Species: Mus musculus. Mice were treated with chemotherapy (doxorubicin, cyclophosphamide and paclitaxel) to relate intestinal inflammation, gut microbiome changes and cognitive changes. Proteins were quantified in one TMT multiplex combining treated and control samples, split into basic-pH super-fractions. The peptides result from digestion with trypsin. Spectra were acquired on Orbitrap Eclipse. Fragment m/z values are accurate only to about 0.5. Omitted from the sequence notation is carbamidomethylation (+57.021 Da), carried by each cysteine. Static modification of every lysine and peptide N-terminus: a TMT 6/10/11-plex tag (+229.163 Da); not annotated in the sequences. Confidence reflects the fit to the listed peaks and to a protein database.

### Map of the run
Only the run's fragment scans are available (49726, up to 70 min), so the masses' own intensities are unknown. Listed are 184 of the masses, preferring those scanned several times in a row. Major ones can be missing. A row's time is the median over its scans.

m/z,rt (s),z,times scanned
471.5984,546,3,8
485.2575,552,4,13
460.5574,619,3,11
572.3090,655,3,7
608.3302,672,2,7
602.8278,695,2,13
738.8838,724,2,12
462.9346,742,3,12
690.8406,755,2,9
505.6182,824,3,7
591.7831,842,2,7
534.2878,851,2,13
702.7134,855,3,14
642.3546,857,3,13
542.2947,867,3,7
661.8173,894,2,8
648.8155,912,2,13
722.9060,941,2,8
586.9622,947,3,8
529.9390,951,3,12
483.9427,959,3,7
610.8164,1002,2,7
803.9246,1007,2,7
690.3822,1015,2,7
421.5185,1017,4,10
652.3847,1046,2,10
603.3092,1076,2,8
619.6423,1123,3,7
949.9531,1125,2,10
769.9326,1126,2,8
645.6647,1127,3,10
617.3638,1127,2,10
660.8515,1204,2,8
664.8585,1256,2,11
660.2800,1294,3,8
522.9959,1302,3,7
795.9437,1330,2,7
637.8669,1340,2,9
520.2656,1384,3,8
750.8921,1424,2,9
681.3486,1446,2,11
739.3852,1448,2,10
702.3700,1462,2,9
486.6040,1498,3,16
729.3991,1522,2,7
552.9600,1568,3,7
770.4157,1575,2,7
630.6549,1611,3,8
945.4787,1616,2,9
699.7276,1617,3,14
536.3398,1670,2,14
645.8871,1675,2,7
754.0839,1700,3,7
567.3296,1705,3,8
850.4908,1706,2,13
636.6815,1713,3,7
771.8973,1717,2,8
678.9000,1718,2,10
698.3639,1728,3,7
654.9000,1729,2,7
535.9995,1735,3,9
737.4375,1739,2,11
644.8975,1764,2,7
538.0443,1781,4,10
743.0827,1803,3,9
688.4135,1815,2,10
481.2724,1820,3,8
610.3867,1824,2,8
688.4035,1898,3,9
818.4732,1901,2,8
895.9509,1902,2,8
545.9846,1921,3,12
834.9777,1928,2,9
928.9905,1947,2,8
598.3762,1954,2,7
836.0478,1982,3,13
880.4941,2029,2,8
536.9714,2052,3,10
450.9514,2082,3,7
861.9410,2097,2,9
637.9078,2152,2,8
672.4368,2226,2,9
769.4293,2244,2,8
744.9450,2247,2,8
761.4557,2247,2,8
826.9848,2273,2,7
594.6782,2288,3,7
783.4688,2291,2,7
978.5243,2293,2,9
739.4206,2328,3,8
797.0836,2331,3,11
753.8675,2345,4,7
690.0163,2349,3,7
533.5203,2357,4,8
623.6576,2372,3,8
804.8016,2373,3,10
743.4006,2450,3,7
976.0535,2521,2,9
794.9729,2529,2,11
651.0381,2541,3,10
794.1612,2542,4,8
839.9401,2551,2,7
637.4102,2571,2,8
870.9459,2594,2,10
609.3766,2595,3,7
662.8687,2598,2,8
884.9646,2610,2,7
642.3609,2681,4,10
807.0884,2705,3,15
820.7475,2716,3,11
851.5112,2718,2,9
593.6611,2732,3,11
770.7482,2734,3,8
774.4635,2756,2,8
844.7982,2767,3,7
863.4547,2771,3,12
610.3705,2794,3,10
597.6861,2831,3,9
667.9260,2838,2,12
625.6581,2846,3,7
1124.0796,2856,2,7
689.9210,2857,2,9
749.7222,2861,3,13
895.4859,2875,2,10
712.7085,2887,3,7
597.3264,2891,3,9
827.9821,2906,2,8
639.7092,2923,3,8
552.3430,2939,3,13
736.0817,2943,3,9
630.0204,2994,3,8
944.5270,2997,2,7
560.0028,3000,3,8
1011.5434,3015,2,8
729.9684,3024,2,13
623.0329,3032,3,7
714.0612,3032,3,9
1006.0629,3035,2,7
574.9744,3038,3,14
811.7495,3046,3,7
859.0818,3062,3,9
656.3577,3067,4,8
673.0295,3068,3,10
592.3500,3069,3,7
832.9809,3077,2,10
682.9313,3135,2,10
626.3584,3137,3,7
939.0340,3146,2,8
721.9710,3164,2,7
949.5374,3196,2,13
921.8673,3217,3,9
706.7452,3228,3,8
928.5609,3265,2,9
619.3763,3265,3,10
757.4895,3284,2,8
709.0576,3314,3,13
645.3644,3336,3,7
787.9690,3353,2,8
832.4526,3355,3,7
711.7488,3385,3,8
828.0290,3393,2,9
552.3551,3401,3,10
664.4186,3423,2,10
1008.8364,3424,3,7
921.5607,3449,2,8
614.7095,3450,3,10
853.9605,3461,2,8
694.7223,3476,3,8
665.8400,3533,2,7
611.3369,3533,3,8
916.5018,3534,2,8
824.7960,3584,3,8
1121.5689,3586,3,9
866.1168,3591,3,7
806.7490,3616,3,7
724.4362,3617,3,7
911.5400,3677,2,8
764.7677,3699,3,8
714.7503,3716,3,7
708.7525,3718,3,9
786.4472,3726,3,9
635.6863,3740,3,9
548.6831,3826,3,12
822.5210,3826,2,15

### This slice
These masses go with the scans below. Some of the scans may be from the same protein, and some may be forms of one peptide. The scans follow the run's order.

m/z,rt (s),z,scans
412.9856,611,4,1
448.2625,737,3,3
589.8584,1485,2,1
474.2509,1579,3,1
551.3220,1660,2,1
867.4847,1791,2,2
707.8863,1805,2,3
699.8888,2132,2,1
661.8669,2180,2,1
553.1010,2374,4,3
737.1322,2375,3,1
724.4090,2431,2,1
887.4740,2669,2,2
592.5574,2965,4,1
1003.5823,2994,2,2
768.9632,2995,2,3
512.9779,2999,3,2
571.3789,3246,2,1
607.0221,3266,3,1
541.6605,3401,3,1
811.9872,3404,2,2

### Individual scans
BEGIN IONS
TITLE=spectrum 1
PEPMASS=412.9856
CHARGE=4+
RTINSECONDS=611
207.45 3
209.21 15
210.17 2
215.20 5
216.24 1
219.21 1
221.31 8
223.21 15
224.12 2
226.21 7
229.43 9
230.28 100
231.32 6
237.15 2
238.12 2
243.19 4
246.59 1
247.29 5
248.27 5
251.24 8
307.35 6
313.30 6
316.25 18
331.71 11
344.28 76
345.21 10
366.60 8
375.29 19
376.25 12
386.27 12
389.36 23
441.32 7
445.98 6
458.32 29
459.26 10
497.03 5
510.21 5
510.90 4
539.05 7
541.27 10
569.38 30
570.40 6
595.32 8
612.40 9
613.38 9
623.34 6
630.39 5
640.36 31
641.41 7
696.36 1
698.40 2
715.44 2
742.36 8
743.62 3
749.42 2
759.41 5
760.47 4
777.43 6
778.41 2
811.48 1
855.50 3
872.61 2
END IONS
Top hit: NRMQLSGEGAK
Conf.: 99%
Competing matches: n/a
From: Mitochondrial 2-oxoglutarate/malate carrier protein (Slc25a11, Q9CR62)
Fragment assignments: 316.25 = a1 or b3^2+; 344.28 = b1; 389.36 = y6^2+; 445.98 = y7^2+; 613.38 = b3-H2O; 742.36 = b4-NH3; 759.41 = b4; 777.43 = y6; 778.41 = y6 13C

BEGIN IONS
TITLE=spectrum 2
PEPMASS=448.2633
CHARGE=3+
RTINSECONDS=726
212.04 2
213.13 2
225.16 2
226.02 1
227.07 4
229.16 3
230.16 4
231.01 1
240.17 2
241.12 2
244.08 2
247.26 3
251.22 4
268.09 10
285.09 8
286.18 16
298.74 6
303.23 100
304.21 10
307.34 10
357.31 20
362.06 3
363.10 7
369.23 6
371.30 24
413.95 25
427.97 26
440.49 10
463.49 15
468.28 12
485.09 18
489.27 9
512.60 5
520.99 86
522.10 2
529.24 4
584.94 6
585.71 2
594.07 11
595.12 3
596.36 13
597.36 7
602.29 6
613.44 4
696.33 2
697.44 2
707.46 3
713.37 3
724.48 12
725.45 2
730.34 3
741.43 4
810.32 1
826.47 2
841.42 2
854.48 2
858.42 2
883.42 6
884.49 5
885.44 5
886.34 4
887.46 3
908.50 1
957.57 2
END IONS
Top hit: RVQQLADQR
Conf.: 99%
Competing matches: n/a
From: UDP-N-acetylhexosamine pyrophosphorylase-like protein 1 (Uap1l1, Q3TW96)
Fragment assignments: 286.18 = y2-NH3; 303.23 = y2; 307.34 = b3^2+; 371.30 = b4^2+; 427.97 = b5^2+; 463.49 = b6^2+; 468.28 = b2-NH3; 489.27 = y4; 520.99 = b7^2+; 584.94 = b8^2+; 596.36 = b3-NH3; 602.29 = y5; 613.44 = b3; 724.48 = b4-NH3; 725.45 = b4-NH3 13C; 730.34 = y6; 741.43 = b4; 858.42 = y7; 957.57 = y8

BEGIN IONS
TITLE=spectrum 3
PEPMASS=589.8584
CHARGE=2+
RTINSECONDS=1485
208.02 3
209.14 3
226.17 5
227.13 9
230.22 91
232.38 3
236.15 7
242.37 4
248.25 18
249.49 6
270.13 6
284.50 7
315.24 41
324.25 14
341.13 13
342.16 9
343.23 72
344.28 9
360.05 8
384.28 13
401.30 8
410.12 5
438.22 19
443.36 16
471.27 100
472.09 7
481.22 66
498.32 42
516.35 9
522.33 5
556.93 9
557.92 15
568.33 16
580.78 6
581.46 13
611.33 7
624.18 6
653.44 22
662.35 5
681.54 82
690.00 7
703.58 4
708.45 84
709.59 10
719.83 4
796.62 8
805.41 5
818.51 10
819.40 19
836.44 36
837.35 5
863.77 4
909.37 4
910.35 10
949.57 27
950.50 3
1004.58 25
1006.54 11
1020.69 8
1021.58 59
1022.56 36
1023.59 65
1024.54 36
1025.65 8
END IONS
Top hit: LQPLPPER
Conf.: 99%
Competing matches: n/a
From: UDP-N-acetylhexosamine pyrophosphorylase-like protein 1 (Uap1l1, Q3TW96) (or a close relative)
Fragment assignments: 315.24 = a1; 343.23 = b1; 401.30 = y3; 443.36 = a2; 471.27 = b2; 472.09 = b2 13C; 481.22 = y4-NH3; 498.32 = y4; 568.33 = b3; 611.33 = y5; 653.44 = a4; 681.54 = b4; 708.45 = y6; 709.59 = y6 13C; 818.51 = y7-H2O; 819.40 = y7-NH3; 836.44 = y7; 837.35 = y7 13C; 1004.58 = b7

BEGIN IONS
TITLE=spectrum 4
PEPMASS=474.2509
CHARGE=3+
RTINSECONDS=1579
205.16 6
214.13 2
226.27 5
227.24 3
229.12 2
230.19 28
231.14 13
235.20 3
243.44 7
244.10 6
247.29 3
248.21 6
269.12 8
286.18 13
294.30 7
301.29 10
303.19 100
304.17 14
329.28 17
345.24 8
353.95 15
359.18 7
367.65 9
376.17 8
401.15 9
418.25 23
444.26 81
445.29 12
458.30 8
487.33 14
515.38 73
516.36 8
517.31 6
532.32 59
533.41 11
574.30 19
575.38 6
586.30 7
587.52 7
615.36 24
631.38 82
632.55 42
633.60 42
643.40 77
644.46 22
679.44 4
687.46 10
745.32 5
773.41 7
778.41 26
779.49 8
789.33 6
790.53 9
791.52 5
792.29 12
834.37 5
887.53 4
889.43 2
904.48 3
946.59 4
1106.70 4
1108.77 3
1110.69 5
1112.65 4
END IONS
Top hit: VDAQFGGVDQR
Conf.: 99%
Competing matches: n/a
From: Tyrosine--tRNA ligase, cytoplasmic (Yars1, Q91WQ3)
Fragment assignments: 286.18 = y2-NH3; 301.29 = a1; 303.19 = y2; 329.28 = b1; 401.15 = y3-NH3; 418.25 = y3; 444.26 = b2; 445.29 = b2 13C; 487.33 = a3; 515.38 = b3; 516.36 = b3 13C; 574.30 = y5; 575.38 = y5 13C; 631.38 = y6; 632.55 = y6 13C; 643.40 = b4; 644.46 = b4 13C; 773.41 = b5-NH3; 778.41 = y7; 779.49 = y7 13C; 790.53 = b5; 791.52 = b5 13C; 887.53 = b7-NH3; 889.43 = y8-NH3; 904.48 = b7

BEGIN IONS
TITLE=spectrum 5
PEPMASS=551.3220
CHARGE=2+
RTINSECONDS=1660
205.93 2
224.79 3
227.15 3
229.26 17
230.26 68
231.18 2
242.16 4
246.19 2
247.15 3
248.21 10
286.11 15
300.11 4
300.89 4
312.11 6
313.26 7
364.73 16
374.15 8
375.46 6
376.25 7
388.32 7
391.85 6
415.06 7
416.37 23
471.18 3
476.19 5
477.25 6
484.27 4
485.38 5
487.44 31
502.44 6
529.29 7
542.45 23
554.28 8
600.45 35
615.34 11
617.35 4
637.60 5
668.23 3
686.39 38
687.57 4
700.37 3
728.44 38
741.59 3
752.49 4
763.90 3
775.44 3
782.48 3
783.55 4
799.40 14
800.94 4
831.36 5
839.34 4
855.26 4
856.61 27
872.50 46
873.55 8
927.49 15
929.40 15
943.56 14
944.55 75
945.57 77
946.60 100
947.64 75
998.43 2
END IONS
Top hit: WALQAGAR
Conf.: 99%
Competing matches: n/a
From: UDP-N-acetylhexosamine pyrophosphorylase-like protein 1 (Uap1l1, Q3TW96)
Fragment assignments: 229.26 = y2-NH3; 246.19 = y2; 286.11 = y3-NH3; 374.15 = y4; 388.32 = a1; 416.37 = b1; 484.27 = y5-H2O; 487.44 = b2; 542.45 = precursor-H2O^2+; 600.45 = b3; 615.34 = y6; 686.39 = y7; 687.57 = y7 13C; 728.44 = b4; 782.48 = b5-NH3; 799.40 = b5; 856.61 = b6; 927.49 = b7

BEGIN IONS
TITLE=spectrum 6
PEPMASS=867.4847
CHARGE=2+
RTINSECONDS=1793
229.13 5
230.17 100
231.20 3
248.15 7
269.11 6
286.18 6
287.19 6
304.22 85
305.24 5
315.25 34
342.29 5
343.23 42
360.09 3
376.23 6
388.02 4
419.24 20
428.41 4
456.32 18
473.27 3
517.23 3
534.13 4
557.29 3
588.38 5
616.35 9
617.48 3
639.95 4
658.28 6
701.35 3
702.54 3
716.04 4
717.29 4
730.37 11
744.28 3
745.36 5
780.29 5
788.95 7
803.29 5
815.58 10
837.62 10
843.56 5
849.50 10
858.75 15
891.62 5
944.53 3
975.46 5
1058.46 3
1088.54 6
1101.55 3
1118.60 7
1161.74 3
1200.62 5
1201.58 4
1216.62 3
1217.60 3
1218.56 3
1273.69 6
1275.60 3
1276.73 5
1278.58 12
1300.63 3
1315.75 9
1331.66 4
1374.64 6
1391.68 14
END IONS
Top hit: IICNLKDDER
Conf.: 99%
Competing matches: n/a
From: Thioredoxin reductase 1, cytoplasmic (Txnrd1, Q9JMH6)
Fragment assignments: 286.18 = y2-H2O; 287.19 = y2-NH3; 304.22 = y2; 315.25 = a1; 343.23 = b1; 419.24 = y3; 428.41 = a2; 456.32 = b2; 517.23 = y4-NH3; 534.13 = y4; 588.38 = a3; 616.35 = b3; 617.48 = b3 13C; 639.95 = y8^2+; 702.54 = a4; 730.37 = b4; 815.58 = a5; 843.56 = b5; 858.75 = precursor-H2O^2+; 1101.55 = y7-NH3; 1118.60 = y7; 1200.62 = b6; 1201.58 = b6 13C; 1278.58 = y8; 1315.75 = b7; 1374.64 = y9-NH3; 1391.68 = y9

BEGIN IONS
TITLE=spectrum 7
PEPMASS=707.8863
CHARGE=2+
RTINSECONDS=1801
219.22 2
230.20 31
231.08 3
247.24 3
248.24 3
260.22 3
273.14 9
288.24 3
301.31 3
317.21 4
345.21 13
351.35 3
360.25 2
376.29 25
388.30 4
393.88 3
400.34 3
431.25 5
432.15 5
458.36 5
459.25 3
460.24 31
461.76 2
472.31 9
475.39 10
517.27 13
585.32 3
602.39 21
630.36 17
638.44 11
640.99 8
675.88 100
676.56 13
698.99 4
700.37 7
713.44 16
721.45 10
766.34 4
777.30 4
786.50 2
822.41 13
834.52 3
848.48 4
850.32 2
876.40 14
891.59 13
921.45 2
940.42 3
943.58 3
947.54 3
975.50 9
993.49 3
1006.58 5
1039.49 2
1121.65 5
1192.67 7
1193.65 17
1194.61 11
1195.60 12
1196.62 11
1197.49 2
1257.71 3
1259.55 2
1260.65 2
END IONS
Top hit: DDGLM[Oxidation]YVK
Conf.: 99%
Competing matches: n/a
From: Arylacetamide deacetylase (Aadac, Q99PG0)
Fragment assignments: 317.21 = a1; 345.21 = b1; 376.29 = y1; 432.15 = a2; 458.36 = y2-NH3; 460.24 = b2; 475.39 = y2; 517.27 = b3; 602.39 = a4; 630.36 = b4; 638.44 = y3; 698.99 = precursor-H2O^2+; 777.30 = b5; 940.42 = b6; 1039.49 = b7

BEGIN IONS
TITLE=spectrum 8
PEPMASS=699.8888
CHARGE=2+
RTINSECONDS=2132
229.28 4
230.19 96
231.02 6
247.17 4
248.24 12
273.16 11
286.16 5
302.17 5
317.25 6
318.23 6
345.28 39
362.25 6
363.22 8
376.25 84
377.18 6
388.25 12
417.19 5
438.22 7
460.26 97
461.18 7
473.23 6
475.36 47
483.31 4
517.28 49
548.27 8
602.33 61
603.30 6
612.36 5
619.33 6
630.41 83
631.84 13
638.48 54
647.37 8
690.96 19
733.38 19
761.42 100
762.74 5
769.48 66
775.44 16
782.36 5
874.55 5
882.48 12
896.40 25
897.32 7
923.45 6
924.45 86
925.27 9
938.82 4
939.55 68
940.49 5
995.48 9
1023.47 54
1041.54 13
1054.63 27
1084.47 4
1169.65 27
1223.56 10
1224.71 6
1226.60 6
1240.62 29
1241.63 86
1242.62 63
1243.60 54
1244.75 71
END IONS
Against scan 7, the neutral mass is about 16.00 Da lighter. The peaks in common include scan 7's b1, b2, b3, b4, y1, y2 and y3. Shifted by that mass: that scan's b5 to 761.42, b6 to 924.45, b7 to 1023.47.
Top hit: DDGLMYVK
Conf.: 99%
Competing matches: n/a
From: Arylacetamide deacetylase (Aadac, Q99PG0)
Fragment assignments: 317.25 = a1; 345.28 = b1; 376.25 = y1; 377.18 = y1 13C; 460.26 = b2; 461.18 = b2 13C; 475.36 = y2; 517.28 = b3; 612.36 = b4-H2O; 630.41 = b4; 638.48 = y3; 690.96 = precursor-H2O^2+; 733.38 = a5; 761.42 = b5; 769.48 = y4; 882.48 = y5; 896.40 = a6; 924.45 = b6; 925.27 = b6 13C; 939.55 = y6; 940.49 = y6 13C; 995.48 = a7; 1023.47 = b7; 1054.63 = y7

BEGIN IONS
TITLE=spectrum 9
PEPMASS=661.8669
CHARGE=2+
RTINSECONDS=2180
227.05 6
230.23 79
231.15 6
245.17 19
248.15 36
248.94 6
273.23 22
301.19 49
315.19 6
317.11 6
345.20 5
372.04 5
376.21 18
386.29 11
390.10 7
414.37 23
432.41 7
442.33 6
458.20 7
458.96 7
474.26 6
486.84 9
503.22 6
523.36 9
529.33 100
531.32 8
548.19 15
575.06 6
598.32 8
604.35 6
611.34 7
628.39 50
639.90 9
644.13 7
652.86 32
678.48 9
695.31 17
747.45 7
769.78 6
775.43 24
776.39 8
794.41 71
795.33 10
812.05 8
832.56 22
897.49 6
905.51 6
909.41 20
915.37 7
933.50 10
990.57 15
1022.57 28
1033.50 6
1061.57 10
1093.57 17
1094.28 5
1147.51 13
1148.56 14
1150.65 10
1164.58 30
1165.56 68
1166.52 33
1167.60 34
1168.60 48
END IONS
Top hit: ALDVFGTGASR
Conf.: 99%
Competing matches: n/a
From: Transmembrane protein 135 (Tmem135, Q9CYV5)
Fragment assignments: 245.17 = y2-NH3; 273.23 = a1; 301.19 = b1; 315.19 = y3-H2O; 386.29 = a2; 390.10 = y4; 414.37 = b2; 474.26 = y5-NH3; 529.33 = b3; 548.19 = y6; 611.34 = b4-NH3; 628.39 = b4; 652.86 = precursor-H2O^2+; 695.31 = y7; 747.45 = a5; 775.43 = b5; 794.41 = y8; 795.33 = y8 13C; 832.56 = b6; 905.51 = a7; 909.41 = y9; 933.50 = b7; 990.57 = b8; 1022.57 = y10; 1033.50 = a9; 1061.57 = b9; 1148.56 = b10

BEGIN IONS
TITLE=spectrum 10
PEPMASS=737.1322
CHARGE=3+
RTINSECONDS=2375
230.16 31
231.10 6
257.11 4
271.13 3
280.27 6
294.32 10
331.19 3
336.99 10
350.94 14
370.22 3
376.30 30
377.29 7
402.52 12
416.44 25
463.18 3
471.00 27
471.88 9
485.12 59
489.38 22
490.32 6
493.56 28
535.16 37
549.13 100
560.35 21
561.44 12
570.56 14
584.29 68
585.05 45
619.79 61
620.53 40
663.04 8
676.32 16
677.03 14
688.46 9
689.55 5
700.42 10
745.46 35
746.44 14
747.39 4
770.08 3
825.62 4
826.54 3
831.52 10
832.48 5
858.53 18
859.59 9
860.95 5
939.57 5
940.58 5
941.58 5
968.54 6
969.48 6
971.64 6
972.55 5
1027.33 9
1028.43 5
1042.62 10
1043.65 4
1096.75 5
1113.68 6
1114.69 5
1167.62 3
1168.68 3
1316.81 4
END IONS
Top hit: KLMHQAALLGQALK
Conf.: 99%
Competing matches: n/a
From: Thioredoxin reductase 1, cytoplasmic (Txnrd1, Q9JMH6)
Fragment assignments: 294.32 = b1^2+; 350.94 = b2^2+; 376.30 = y1; 377.29 = y1 13C; 416.44 = b3^2+; 485.12 = b4^2+; 489.38 = y2; 490.32 = y2 13C; 549.13 = b5^2+; 560.35 = y3; 584.29 = b6^2+; 619.79 = b7^2+; 676.32 = b8^2+; 688.46 = y4; 700.42 = b2; 745.46 = y5; 746.44 = y5 13C; 825.62 = b11^2+; 831.52 = b3; 832.48 = b3 13C; 858.53 = y6; 859.59 = y6 13C; 860.95 = b12^2+; 940.58 = a4; 968.54 = b4; 971.64 = y7; 1042.62 = y8; 1043.65 = y8 13C; 1113.68 = y9; 1114.69 = y9 13C; 1167.62 = b6; 1168.68 = b6 13C

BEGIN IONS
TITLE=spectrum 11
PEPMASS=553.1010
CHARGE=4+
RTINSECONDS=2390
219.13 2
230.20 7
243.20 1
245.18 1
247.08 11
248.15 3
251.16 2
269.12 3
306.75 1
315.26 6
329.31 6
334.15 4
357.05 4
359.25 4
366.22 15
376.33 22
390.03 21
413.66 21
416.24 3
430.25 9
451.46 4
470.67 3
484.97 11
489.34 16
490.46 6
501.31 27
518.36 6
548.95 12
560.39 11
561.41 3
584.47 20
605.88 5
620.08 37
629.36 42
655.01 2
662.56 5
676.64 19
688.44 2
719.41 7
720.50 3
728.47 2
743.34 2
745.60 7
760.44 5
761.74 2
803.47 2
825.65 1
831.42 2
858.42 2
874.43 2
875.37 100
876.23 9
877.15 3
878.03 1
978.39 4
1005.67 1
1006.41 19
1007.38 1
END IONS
Same neutral mass as scan 10, in a different charge state and at about the same time. Shared peaks include that scan's b6^2+, b7^2+, b8^2+, y1, y2, y3, y4 and y5.
Top hit: KLMHQAALLGQALK
Conf.: 99%
Competing matches: n/a
From: Thioredoxin reductase 1, cytoplasmic (Txnrd1, Q9JMH6)
Fragment assignments: 359.25 = y1-NH3; 376.33 = y1; 413.66 = b7^3+; 430.25 = y6^2+; 484.97 = b4^2+; 489.34 = y2; 490.46 = y2 13C; 560.39 = y3; 561.41 = y3 13C; 584.47 = b6^2+; 620.08 = b7^2+; 676.64 = b8^2+; 688.44 = y4; 728.47 = y5-NH3; 745.60 = y5; 761.74 = b10^2+

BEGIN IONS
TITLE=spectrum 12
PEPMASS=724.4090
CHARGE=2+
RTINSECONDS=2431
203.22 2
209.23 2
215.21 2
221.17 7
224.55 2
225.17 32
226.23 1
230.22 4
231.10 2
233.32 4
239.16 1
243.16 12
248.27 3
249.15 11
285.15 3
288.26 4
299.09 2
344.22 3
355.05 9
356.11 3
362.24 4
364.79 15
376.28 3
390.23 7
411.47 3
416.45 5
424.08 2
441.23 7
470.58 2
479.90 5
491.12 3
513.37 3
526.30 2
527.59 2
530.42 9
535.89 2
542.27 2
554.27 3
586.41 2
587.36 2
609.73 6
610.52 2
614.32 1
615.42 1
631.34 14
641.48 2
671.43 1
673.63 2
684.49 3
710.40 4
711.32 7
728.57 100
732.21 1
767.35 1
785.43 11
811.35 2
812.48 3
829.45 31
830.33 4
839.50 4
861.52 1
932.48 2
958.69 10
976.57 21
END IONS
Top hit: ELDLEENK
Conf.: 90%
Competing matches: n/a
From: Leucine-rich repeat protein SHOC-2 (Shoc2, O88520)
Fragment assignments: 376.28 = y1; 811.35 = b5-H2O; 829.45 = b5; 830.33 = b5 13C; 958.69 = b6 or y6-H2O; 976.57 = y6

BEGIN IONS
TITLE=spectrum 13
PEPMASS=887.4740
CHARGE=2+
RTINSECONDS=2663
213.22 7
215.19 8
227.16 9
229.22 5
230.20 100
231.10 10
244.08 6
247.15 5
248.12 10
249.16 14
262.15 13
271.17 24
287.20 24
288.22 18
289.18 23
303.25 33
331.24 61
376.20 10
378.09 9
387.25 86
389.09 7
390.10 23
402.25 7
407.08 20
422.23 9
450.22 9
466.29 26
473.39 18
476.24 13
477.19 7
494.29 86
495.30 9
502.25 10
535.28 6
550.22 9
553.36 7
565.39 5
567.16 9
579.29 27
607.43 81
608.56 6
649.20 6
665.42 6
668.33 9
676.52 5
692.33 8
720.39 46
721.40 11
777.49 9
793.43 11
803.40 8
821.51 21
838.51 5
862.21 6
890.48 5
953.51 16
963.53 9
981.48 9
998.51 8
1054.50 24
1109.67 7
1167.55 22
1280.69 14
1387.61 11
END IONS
Top hit: TYIITCQYDVLR
Conf.: 99%
Competing matches: n/a
From: Arylacetamide deacetylase (Aadac, Q99PG0)
Fragment assignments: 271.17 = y2-NH3; 288.22 = y2; 303.25 = a1; 331.24 = b1; 387.25 = y3; 466.29 = a2; 476.24 = b2-H2O; 494.29 = b2; 495.30 = b2 13C; 502.25 = y4; 579.29 = a3; 607.43 = b3; 608.56 = b3 13C; 665.42 = y5; 720.39 = b4; 721.40 = b4 13C; 793.43 = y6; 803.40 = b5-H2O; 821.51 = b5; 953.51 = y7; 963.53 = b6-H2O; 981.48 = b6; 1054.50 = y8; 1109.67 = b7; 1167.55 = y9; 1280.69 = y10; 1387.61 = b9

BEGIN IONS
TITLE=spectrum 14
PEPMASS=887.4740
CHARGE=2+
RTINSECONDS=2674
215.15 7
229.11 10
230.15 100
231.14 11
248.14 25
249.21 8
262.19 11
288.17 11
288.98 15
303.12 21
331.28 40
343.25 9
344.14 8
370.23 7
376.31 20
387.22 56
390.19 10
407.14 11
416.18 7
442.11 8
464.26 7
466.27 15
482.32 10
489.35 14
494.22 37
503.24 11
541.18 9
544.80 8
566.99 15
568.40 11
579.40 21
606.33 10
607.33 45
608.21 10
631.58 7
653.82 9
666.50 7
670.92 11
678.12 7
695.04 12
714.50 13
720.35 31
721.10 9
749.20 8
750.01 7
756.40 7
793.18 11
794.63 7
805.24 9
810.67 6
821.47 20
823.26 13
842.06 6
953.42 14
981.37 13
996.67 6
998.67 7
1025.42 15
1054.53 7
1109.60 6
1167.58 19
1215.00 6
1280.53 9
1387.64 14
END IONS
Same precursor as scan 13 and at about the same time. The peaks in common include scan 13's b7, b9, y2, y3, y7, y8, y9 and y10.
Top hit: TYIITCQYDVLR
Conf.: 99%
Competing matches: n/a
From: Arylacetamide deacetylase (Aadac, Q99PG0)
Fragment assignments: 288.17 = y2; 303.12 = a1; 331.28 = b1; 370.23 = y3-NH3; 387.22 = y3; 466.27 = a2; 494.22 = b2; 579.40 = a3; 607.33 = b3; 608.21 = b3 13C; 720.35 = b4; 821.47 = b5; 953.42 = y7; 981.37 = b6; 1054.53 = y8; 1109.60 = b7; 1167.58 = y9; 1280.53 = y10; 1387.64 = b9

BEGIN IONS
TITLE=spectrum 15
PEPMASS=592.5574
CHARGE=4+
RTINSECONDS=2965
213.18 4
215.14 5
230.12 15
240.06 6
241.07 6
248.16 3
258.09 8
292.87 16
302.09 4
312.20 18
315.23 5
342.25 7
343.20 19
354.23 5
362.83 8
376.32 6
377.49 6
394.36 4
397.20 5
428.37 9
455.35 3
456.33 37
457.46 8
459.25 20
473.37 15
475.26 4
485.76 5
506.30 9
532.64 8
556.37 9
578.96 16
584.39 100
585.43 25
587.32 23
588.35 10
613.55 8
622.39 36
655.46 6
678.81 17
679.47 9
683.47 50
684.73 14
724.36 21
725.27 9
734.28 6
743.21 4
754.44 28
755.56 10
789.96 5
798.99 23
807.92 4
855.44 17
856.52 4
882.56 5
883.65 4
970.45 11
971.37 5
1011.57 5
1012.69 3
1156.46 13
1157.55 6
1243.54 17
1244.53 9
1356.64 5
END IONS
Top hit: ILQVAQELSGEDMHQFHR
Conf.: 99%
Competing matches: n/a
From: Translin-associated protein X (Tsnax, Q9QZE7)
Fragment assignments: 230.12 = y3^2+; 292.87 = b3^2+; 312.20 = y2; 315.23 = a1; 343.20 = b1; 362.83 = y5^2+; 428.37 = a2 or y6^2+; 456.33 = b2; 457.46 = b2 13C; 459.25 = y3; 485.76 = y7^2+; 506.30 = b7^2+; 556.37 = a3; 578.96 = y9^2+; 584.39 = b3; 585.43 = b3 13C; 587.32 = y4; 622.39 = y10^2+; 655.46 = a4; 678.81 = y11^2+; 683.47 = b4; 724.36 = y5; 725.27 = y5 13C; 743.21 = y12^2+; 754.44 = b5; 755.56 = b5 13C; 855.44 = y6; 856.52 = y6 13C; 882.56 = b6; 970.45 = y7; 971.37 = y7 13C; 1011.57 = b7; 1012.69 = b7 13C; 1156.46 = y9; 1157.55 = y9 13C; 1243.54 = y10; 1244.53 = y10 13C; 1356.64 = y11

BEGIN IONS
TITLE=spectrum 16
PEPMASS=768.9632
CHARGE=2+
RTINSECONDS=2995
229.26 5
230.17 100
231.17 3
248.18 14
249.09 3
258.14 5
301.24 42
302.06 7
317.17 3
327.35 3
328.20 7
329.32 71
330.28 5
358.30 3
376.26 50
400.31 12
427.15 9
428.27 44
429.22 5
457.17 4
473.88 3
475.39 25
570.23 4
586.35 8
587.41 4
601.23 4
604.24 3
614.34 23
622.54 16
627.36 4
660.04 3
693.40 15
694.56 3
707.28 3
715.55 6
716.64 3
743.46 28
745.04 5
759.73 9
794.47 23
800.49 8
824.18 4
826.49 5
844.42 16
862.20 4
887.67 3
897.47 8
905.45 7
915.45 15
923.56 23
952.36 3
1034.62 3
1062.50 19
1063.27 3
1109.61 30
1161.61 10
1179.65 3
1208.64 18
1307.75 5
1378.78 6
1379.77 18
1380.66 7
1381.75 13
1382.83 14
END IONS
Top hit: VVWETAFVK
Conf.: 99%
Competing matches: n/a
From: Arylacetamide deacetylase (Aadac, Q99PG0)
Fragment assignments: 301.24 = a1; 329.32 = b1; 358.30 = y1-H2O; 376.26 = y1; 400.31 = a2; 428.27 = b2; 429.22 = b2 13C; 475.39 = y2; 586.35 = a3; 614.34 = b3; 622.54 = y3; 693.40 = y4; 694.56 = y4 13C; 743.46 = b4; 759.73 = precursor-H2O^2+; 794.47 = y5; 826.49 = b5-H2O; 844.42 = b5; 897.47 = b6-H2O; 905.45 = y6-H2O; 915.45 = b6; 923.56 = y6; 1034.62 = a7; 1062.50 = b7; 1109.61 = y7; 1161.61 = b8; 1208.64 = y8

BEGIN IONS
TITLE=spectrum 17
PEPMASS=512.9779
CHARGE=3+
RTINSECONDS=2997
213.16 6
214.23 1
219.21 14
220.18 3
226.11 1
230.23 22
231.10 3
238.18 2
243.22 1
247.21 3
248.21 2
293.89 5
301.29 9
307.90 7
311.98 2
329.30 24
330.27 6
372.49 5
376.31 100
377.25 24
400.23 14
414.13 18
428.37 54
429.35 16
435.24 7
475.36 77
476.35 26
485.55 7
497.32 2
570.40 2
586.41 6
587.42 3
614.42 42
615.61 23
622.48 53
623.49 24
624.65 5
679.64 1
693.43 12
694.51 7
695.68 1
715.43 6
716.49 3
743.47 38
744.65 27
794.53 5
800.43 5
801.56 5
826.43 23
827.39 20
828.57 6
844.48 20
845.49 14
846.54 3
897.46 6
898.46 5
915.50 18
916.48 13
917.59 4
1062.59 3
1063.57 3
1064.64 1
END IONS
The same neutral mass as scan 16, at another charge and at about the same time. The peaks in common include scan 16's b5, b6, b7, y1, y2, y3, y4 and y5.
Top hit: VVWETAFVK
Conf.: 99%
Competing matches: n/a
From: Arylacetamide deacetylase (Aadac, Q99PG0)
Fragment assignments: 238.18 = y2^2+; 301.29 = a1; 329.30 = b1; 372.49 = b4^2+; 376.31 = y1; 377.25 = y1 13C; 428.37 = b2; 429.35 = b2 13C; 475.36 = y2; 476.35 = y2 13C; 586.41 = a3; 614.42 = b3; 622.48 = y3; 623.49 = y3 13C; 693.43 = y4; 743.47 = b4; 794.53 = y5; 826.43 = b5-H2O; 844.48 = b5; 915.50 = b6; 1062.59 = b7

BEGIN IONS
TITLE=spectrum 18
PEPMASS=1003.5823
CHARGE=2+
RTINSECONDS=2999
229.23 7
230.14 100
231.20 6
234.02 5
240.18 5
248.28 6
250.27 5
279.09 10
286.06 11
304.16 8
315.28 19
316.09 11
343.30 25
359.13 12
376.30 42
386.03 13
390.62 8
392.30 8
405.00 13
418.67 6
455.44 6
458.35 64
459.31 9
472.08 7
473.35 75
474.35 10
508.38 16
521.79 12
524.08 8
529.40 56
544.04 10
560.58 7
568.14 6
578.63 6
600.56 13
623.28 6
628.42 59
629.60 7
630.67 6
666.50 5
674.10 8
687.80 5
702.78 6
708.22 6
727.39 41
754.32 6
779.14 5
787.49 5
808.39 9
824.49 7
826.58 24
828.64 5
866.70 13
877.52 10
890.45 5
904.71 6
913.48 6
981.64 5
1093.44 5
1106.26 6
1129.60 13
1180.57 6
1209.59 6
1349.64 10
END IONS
Top hit: LDAVVVSTDYGLAPK
Conf.: 99%
Competing matches: n/a
From: Arylacetamide deacetylase (Aadac, Q99PG0)
Fragment assignments: 315.28 = a1; 343.30 = b1; 376.30 = y1; 458.35 = b2; 459.31 = b2 13C; 473.35 = y2; 474.35 = y2 13C; 529.40 = b3; 628.42 = b4; 629.60 = b4 13C; 727.39 = b5; 808.39 = b6-H2O; 826.58 = b6; 877.52 = y6; 913.48 = b7; 1129.60 = b9; 1180.57 = y9; 1349.64 = b11

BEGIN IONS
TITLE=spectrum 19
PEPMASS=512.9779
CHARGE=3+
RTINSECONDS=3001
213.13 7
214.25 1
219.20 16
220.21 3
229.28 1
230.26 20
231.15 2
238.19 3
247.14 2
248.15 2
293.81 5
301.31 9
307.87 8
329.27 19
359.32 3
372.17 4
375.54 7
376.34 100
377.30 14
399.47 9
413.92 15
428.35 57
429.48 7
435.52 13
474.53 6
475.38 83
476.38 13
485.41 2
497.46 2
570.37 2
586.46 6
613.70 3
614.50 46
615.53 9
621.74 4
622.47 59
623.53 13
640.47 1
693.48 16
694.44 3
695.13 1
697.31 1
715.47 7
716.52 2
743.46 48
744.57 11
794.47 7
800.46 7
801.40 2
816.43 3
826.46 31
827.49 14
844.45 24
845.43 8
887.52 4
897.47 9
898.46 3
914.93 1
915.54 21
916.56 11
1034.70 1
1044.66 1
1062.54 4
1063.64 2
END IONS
The same precursor as scan 17 and at about the same time. The peaks in common include scan 17's b6, b7, y1, y2, y2^2+, y3, y4 and y5.
Top hit: VVWETAFVK
Conf.: 99%
Competing matches: n/a
From: Arylacetamide deacetylase (Aadac, Q99PG0)
Fragment assignments: 238.19 = y2^2+; 301.31 = a1; 329.27 = b1; 359.32 = y1-NH3; 372.17 = b4^2+; 376.34 = y1; 377.30 = y1 13C; 413.92 = b5-H2O^2+; 428.35 = b2; 429.48 = b2 13C; 475.38 = y2; 476.38 = y2 13C; 586.46 = a3; 614.50 = b3; 615.53 = b3 13C; 622.47 = y3; 623.53 = y3 13C; 693.48 = y4; 694.44 = y4 13C; 743.46 = b4; 744.57 = b4 13C; 794.47 = y5; 826.46 = b5-H2O; 827.49 = b5-H2O 13C; 844.45 = b5; 845.43 = b5 13C; 897.47 = b6-H2O; 898.46 = b6-H2O 13C; 915.54 = b6; 916.56 = b6 13C; 1062.54 = b7; 1063.64 = b7 13C

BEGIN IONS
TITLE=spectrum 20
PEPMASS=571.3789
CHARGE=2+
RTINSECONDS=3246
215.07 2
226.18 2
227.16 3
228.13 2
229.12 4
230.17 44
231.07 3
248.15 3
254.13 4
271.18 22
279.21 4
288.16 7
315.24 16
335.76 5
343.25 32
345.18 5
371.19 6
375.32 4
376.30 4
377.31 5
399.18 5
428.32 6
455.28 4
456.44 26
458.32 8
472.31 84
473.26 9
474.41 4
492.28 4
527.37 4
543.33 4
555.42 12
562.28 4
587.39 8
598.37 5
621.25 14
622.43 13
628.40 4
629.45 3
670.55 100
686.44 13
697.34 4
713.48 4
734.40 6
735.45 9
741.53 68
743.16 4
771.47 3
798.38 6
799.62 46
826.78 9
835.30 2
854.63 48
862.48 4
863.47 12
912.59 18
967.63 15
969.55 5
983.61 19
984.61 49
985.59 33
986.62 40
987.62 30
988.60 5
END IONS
Top hit: LLVDAILR
Conf.: 99%
Competing matches: n/a
From: Ufm1-specific protease 2 (Ufsp2, Q99K23)
Fragment assignments: 271.18 = y2-NH3; 288.16 = y2; 315.24 = a1; 343.25 = b1; 428.32 = a2; 455.28 = y4-NH3; 456.44 = b2; 472.31 = y4; 473.26 = y4 13C; 527.37 = a3; 555.42 = b3; 587.39 = y5; 670.55 = b4; 686.44 = y6; 713.48 = a5; 741.53 = b5; 799.62 = y7; 854.63 = b6; 967.63 = b7

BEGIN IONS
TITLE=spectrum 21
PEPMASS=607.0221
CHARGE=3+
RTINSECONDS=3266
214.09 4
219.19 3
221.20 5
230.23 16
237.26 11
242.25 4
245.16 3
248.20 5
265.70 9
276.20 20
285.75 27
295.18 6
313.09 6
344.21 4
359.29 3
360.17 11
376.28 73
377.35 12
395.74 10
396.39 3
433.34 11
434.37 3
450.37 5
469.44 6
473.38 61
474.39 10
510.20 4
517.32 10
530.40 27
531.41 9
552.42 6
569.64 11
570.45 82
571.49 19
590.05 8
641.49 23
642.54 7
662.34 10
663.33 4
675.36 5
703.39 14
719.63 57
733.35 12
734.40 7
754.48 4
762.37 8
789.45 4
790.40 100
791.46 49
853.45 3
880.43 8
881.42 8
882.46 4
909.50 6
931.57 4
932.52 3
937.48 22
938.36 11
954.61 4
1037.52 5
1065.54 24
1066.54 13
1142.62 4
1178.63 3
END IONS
Top hit: GGFDLAFQLAPPK
Conf.: 99%
Competing matches: n/a
From: Ufm1-specific protease 2 (Ufsp2, Q99K23)
Fragment assignments: 237.26 = y2^2+; 285.75 = y3^2+; 344.21 = b2; 359.29 = y1-NH3; 376.28 = y1; 377.35 = y1 13C; 395.74 = b6^2+; 469.44 = b7^2+; 473.38 = y2; 474.39 = y2 13C; 552.42 = y3-H2O; 570.45 = y3; 571.49 = y3 13C; 590.05 = b9^2+; 641.49 = y4; 642.54 = y4 13C; 754.48 = y5; 790.40 = b6; 791.46 = b6 13C; 937.48 = b7; 938.36 = b7 13C; 1065.54 = b8; 1066.54 = b8 13C; 1178.63 = b9

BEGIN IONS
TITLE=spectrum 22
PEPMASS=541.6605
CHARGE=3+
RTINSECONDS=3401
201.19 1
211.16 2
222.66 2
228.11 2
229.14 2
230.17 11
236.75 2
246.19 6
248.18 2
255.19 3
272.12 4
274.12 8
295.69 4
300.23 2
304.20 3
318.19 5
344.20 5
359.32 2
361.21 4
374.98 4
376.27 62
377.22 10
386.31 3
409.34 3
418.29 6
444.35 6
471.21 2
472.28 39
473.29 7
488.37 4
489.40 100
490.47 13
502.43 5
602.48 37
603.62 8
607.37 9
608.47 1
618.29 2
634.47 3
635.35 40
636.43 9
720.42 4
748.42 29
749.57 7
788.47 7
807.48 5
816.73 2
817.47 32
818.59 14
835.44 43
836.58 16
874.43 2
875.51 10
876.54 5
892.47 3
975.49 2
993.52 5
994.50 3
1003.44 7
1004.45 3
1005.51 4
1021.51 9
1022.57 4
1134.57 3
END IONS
Top hit: NQYLSWLIK
Conf.: 99%
Competing matches: n/a
From: Arylacetamide deacetylase (Aadac, Q99PG0)
Fragment assignments: 344.20 = b1; 376.27 = y1; 377.22 = y1 13C; 409.34 = b5-H2O^2+; 418.29 = b5^2+; 444.35 = a2; 472.28 = b2; 473.29 = b2 13C; 489.40 = y2; 490.47 = y2 13C; 602.48 = y3; 603.62 = y3 13C; 607.37 = a3; 635.35 = b3; 636.43 = b3 13C; 748.42 = b4; 749.57 = b4 13C; 788.47 = y4; 817.47 = b5-H2O; 818.59 = b5-H2O 13C; 835.44 = b5; 836.58 = b5 13C; 875.51 = y5; 876.54 = y5 13C; 1021.51 = b6; 1022.57 = b6 13C; 1134.57 = b7

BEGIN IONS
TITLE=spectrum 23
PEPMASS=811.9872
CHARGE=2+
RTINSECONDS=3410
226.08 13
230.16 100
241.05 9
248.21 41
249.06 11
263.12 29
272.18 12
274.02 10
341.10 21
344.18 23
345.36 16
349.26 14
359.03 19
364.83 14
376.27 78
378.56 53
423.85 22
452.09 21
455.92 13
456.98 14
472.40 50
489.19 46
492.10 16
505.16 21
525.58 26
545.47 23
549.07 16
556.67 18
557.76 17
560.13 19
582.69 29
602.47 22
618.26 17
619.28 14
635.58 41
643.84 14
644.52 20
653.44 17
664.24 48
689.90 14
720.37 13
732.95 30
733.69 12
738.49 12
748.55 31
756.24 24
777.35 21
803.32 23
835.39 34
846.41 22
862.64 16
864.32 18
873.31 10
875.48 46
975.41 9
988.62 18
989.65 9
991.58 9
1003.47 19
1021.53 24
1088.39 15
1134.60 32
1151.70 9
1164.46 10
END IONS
The same neutral mass as scan 22, at another charge and at about the same time. The peaks in common include scan 22's b4, b5, b6, b7, y1, y2, y3 and y5.
Top hit: NQYLSWLIK
Conf.: 99%
Competing matches: n/a
From: Arylacetamide deacetylase (Aadac, Q99PG0)
Fragment assignments: 344.18 = b1; 376.27 = y1; 472.40 = b2; 489.19 = y2; 602.47 = y3; 618.26 = b3-NH3; 635.58 = b3; 748.55 = b4; 835.39 = b5; 875.48 = y5; 988.62 = y6; 989.65 = y6 13C; 1003.47 = b6-H2O; 1021.53 = b6; 1134.60 = b7; 1151.70 = y7

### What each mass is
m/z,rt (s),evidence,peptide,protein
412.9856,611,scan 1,NRMQLSGEGAK,Slc25a11
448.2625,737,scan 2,RVQQLADQR,Uap1l1
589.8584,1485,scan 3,LQPLPPER,Uap1l1 (or a close relative)
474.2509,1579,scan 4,VDAQFGGVDQR,Yars1
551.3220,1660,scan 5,WALQAGAR,Uap1l1
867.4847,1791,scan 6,IICNLKDDER,Txnrd1
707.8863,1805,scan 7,DDGLM[Oxidation]YVK,Aadac
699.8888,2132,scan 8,DDGLMYVK,Aadac
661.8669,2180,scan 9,ALDVFGTGASR,Tmem135
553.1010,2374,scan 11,KLMHQAALLGQALK,Txnrd1
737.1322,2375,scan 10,KLMHQAALLGQALK,Txnrd1
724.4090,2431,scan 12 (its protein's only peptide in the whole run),ELDLEENK,Shoc2 (rests on one peptide)
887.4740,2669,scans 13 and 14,TYIITCQYDVLR,Aadac
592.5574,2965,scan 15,ILQVAQELSGEDMHQFHR,Tsnax
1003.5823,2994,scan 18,LDAVVVSTDYGLAPK,Aadac
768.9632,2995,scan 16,VVWETAFVK,Aadac
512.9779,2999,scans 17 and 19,VVWETAFVK,Aadac
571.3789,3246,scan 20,LLVDAILR,Ufsp2
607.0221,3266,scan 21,GGFDLAFQLAPPK,Ufsp2
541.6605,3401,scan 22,NQYLSWLIK,Aadac
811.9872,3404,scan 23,NQYLSWLIK,Aadac

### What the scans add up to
- Scans 2, 3 and 5: 3 peptides of UDP-N-acetylhexosamine pyrophosphorylase-like protein 1 (Uap1l1, Q3TW96). These scans cover residues 71-78, 148-156 and 434-441 of its 507 residues. 1 of the peptides could also come from a close relative.
- Scans 6, 10 and 11: 2 peptides of Thioredoxin reductase 1, cytoplasmic (Txnrd1, Q9JMH6). These scans cover residues 182-195 and 539-548 of its 613 residues.
- Scans 7, 8, 13, 14, 16, 17, 18, 19, 22 and 23: 5 peptides of Arylacetamide deacetylase (Aadac, Q99PG0). These scans cover residues 32-40, 135-149, 334-353 and 388-396 of its 398 residues.
- Scans 20 and 21: 2 peptides of Ufm1-specific protease 2 (Ufsp2, Q99K23). These scans cover residues 9-21 and 160-167 of its 461 residues.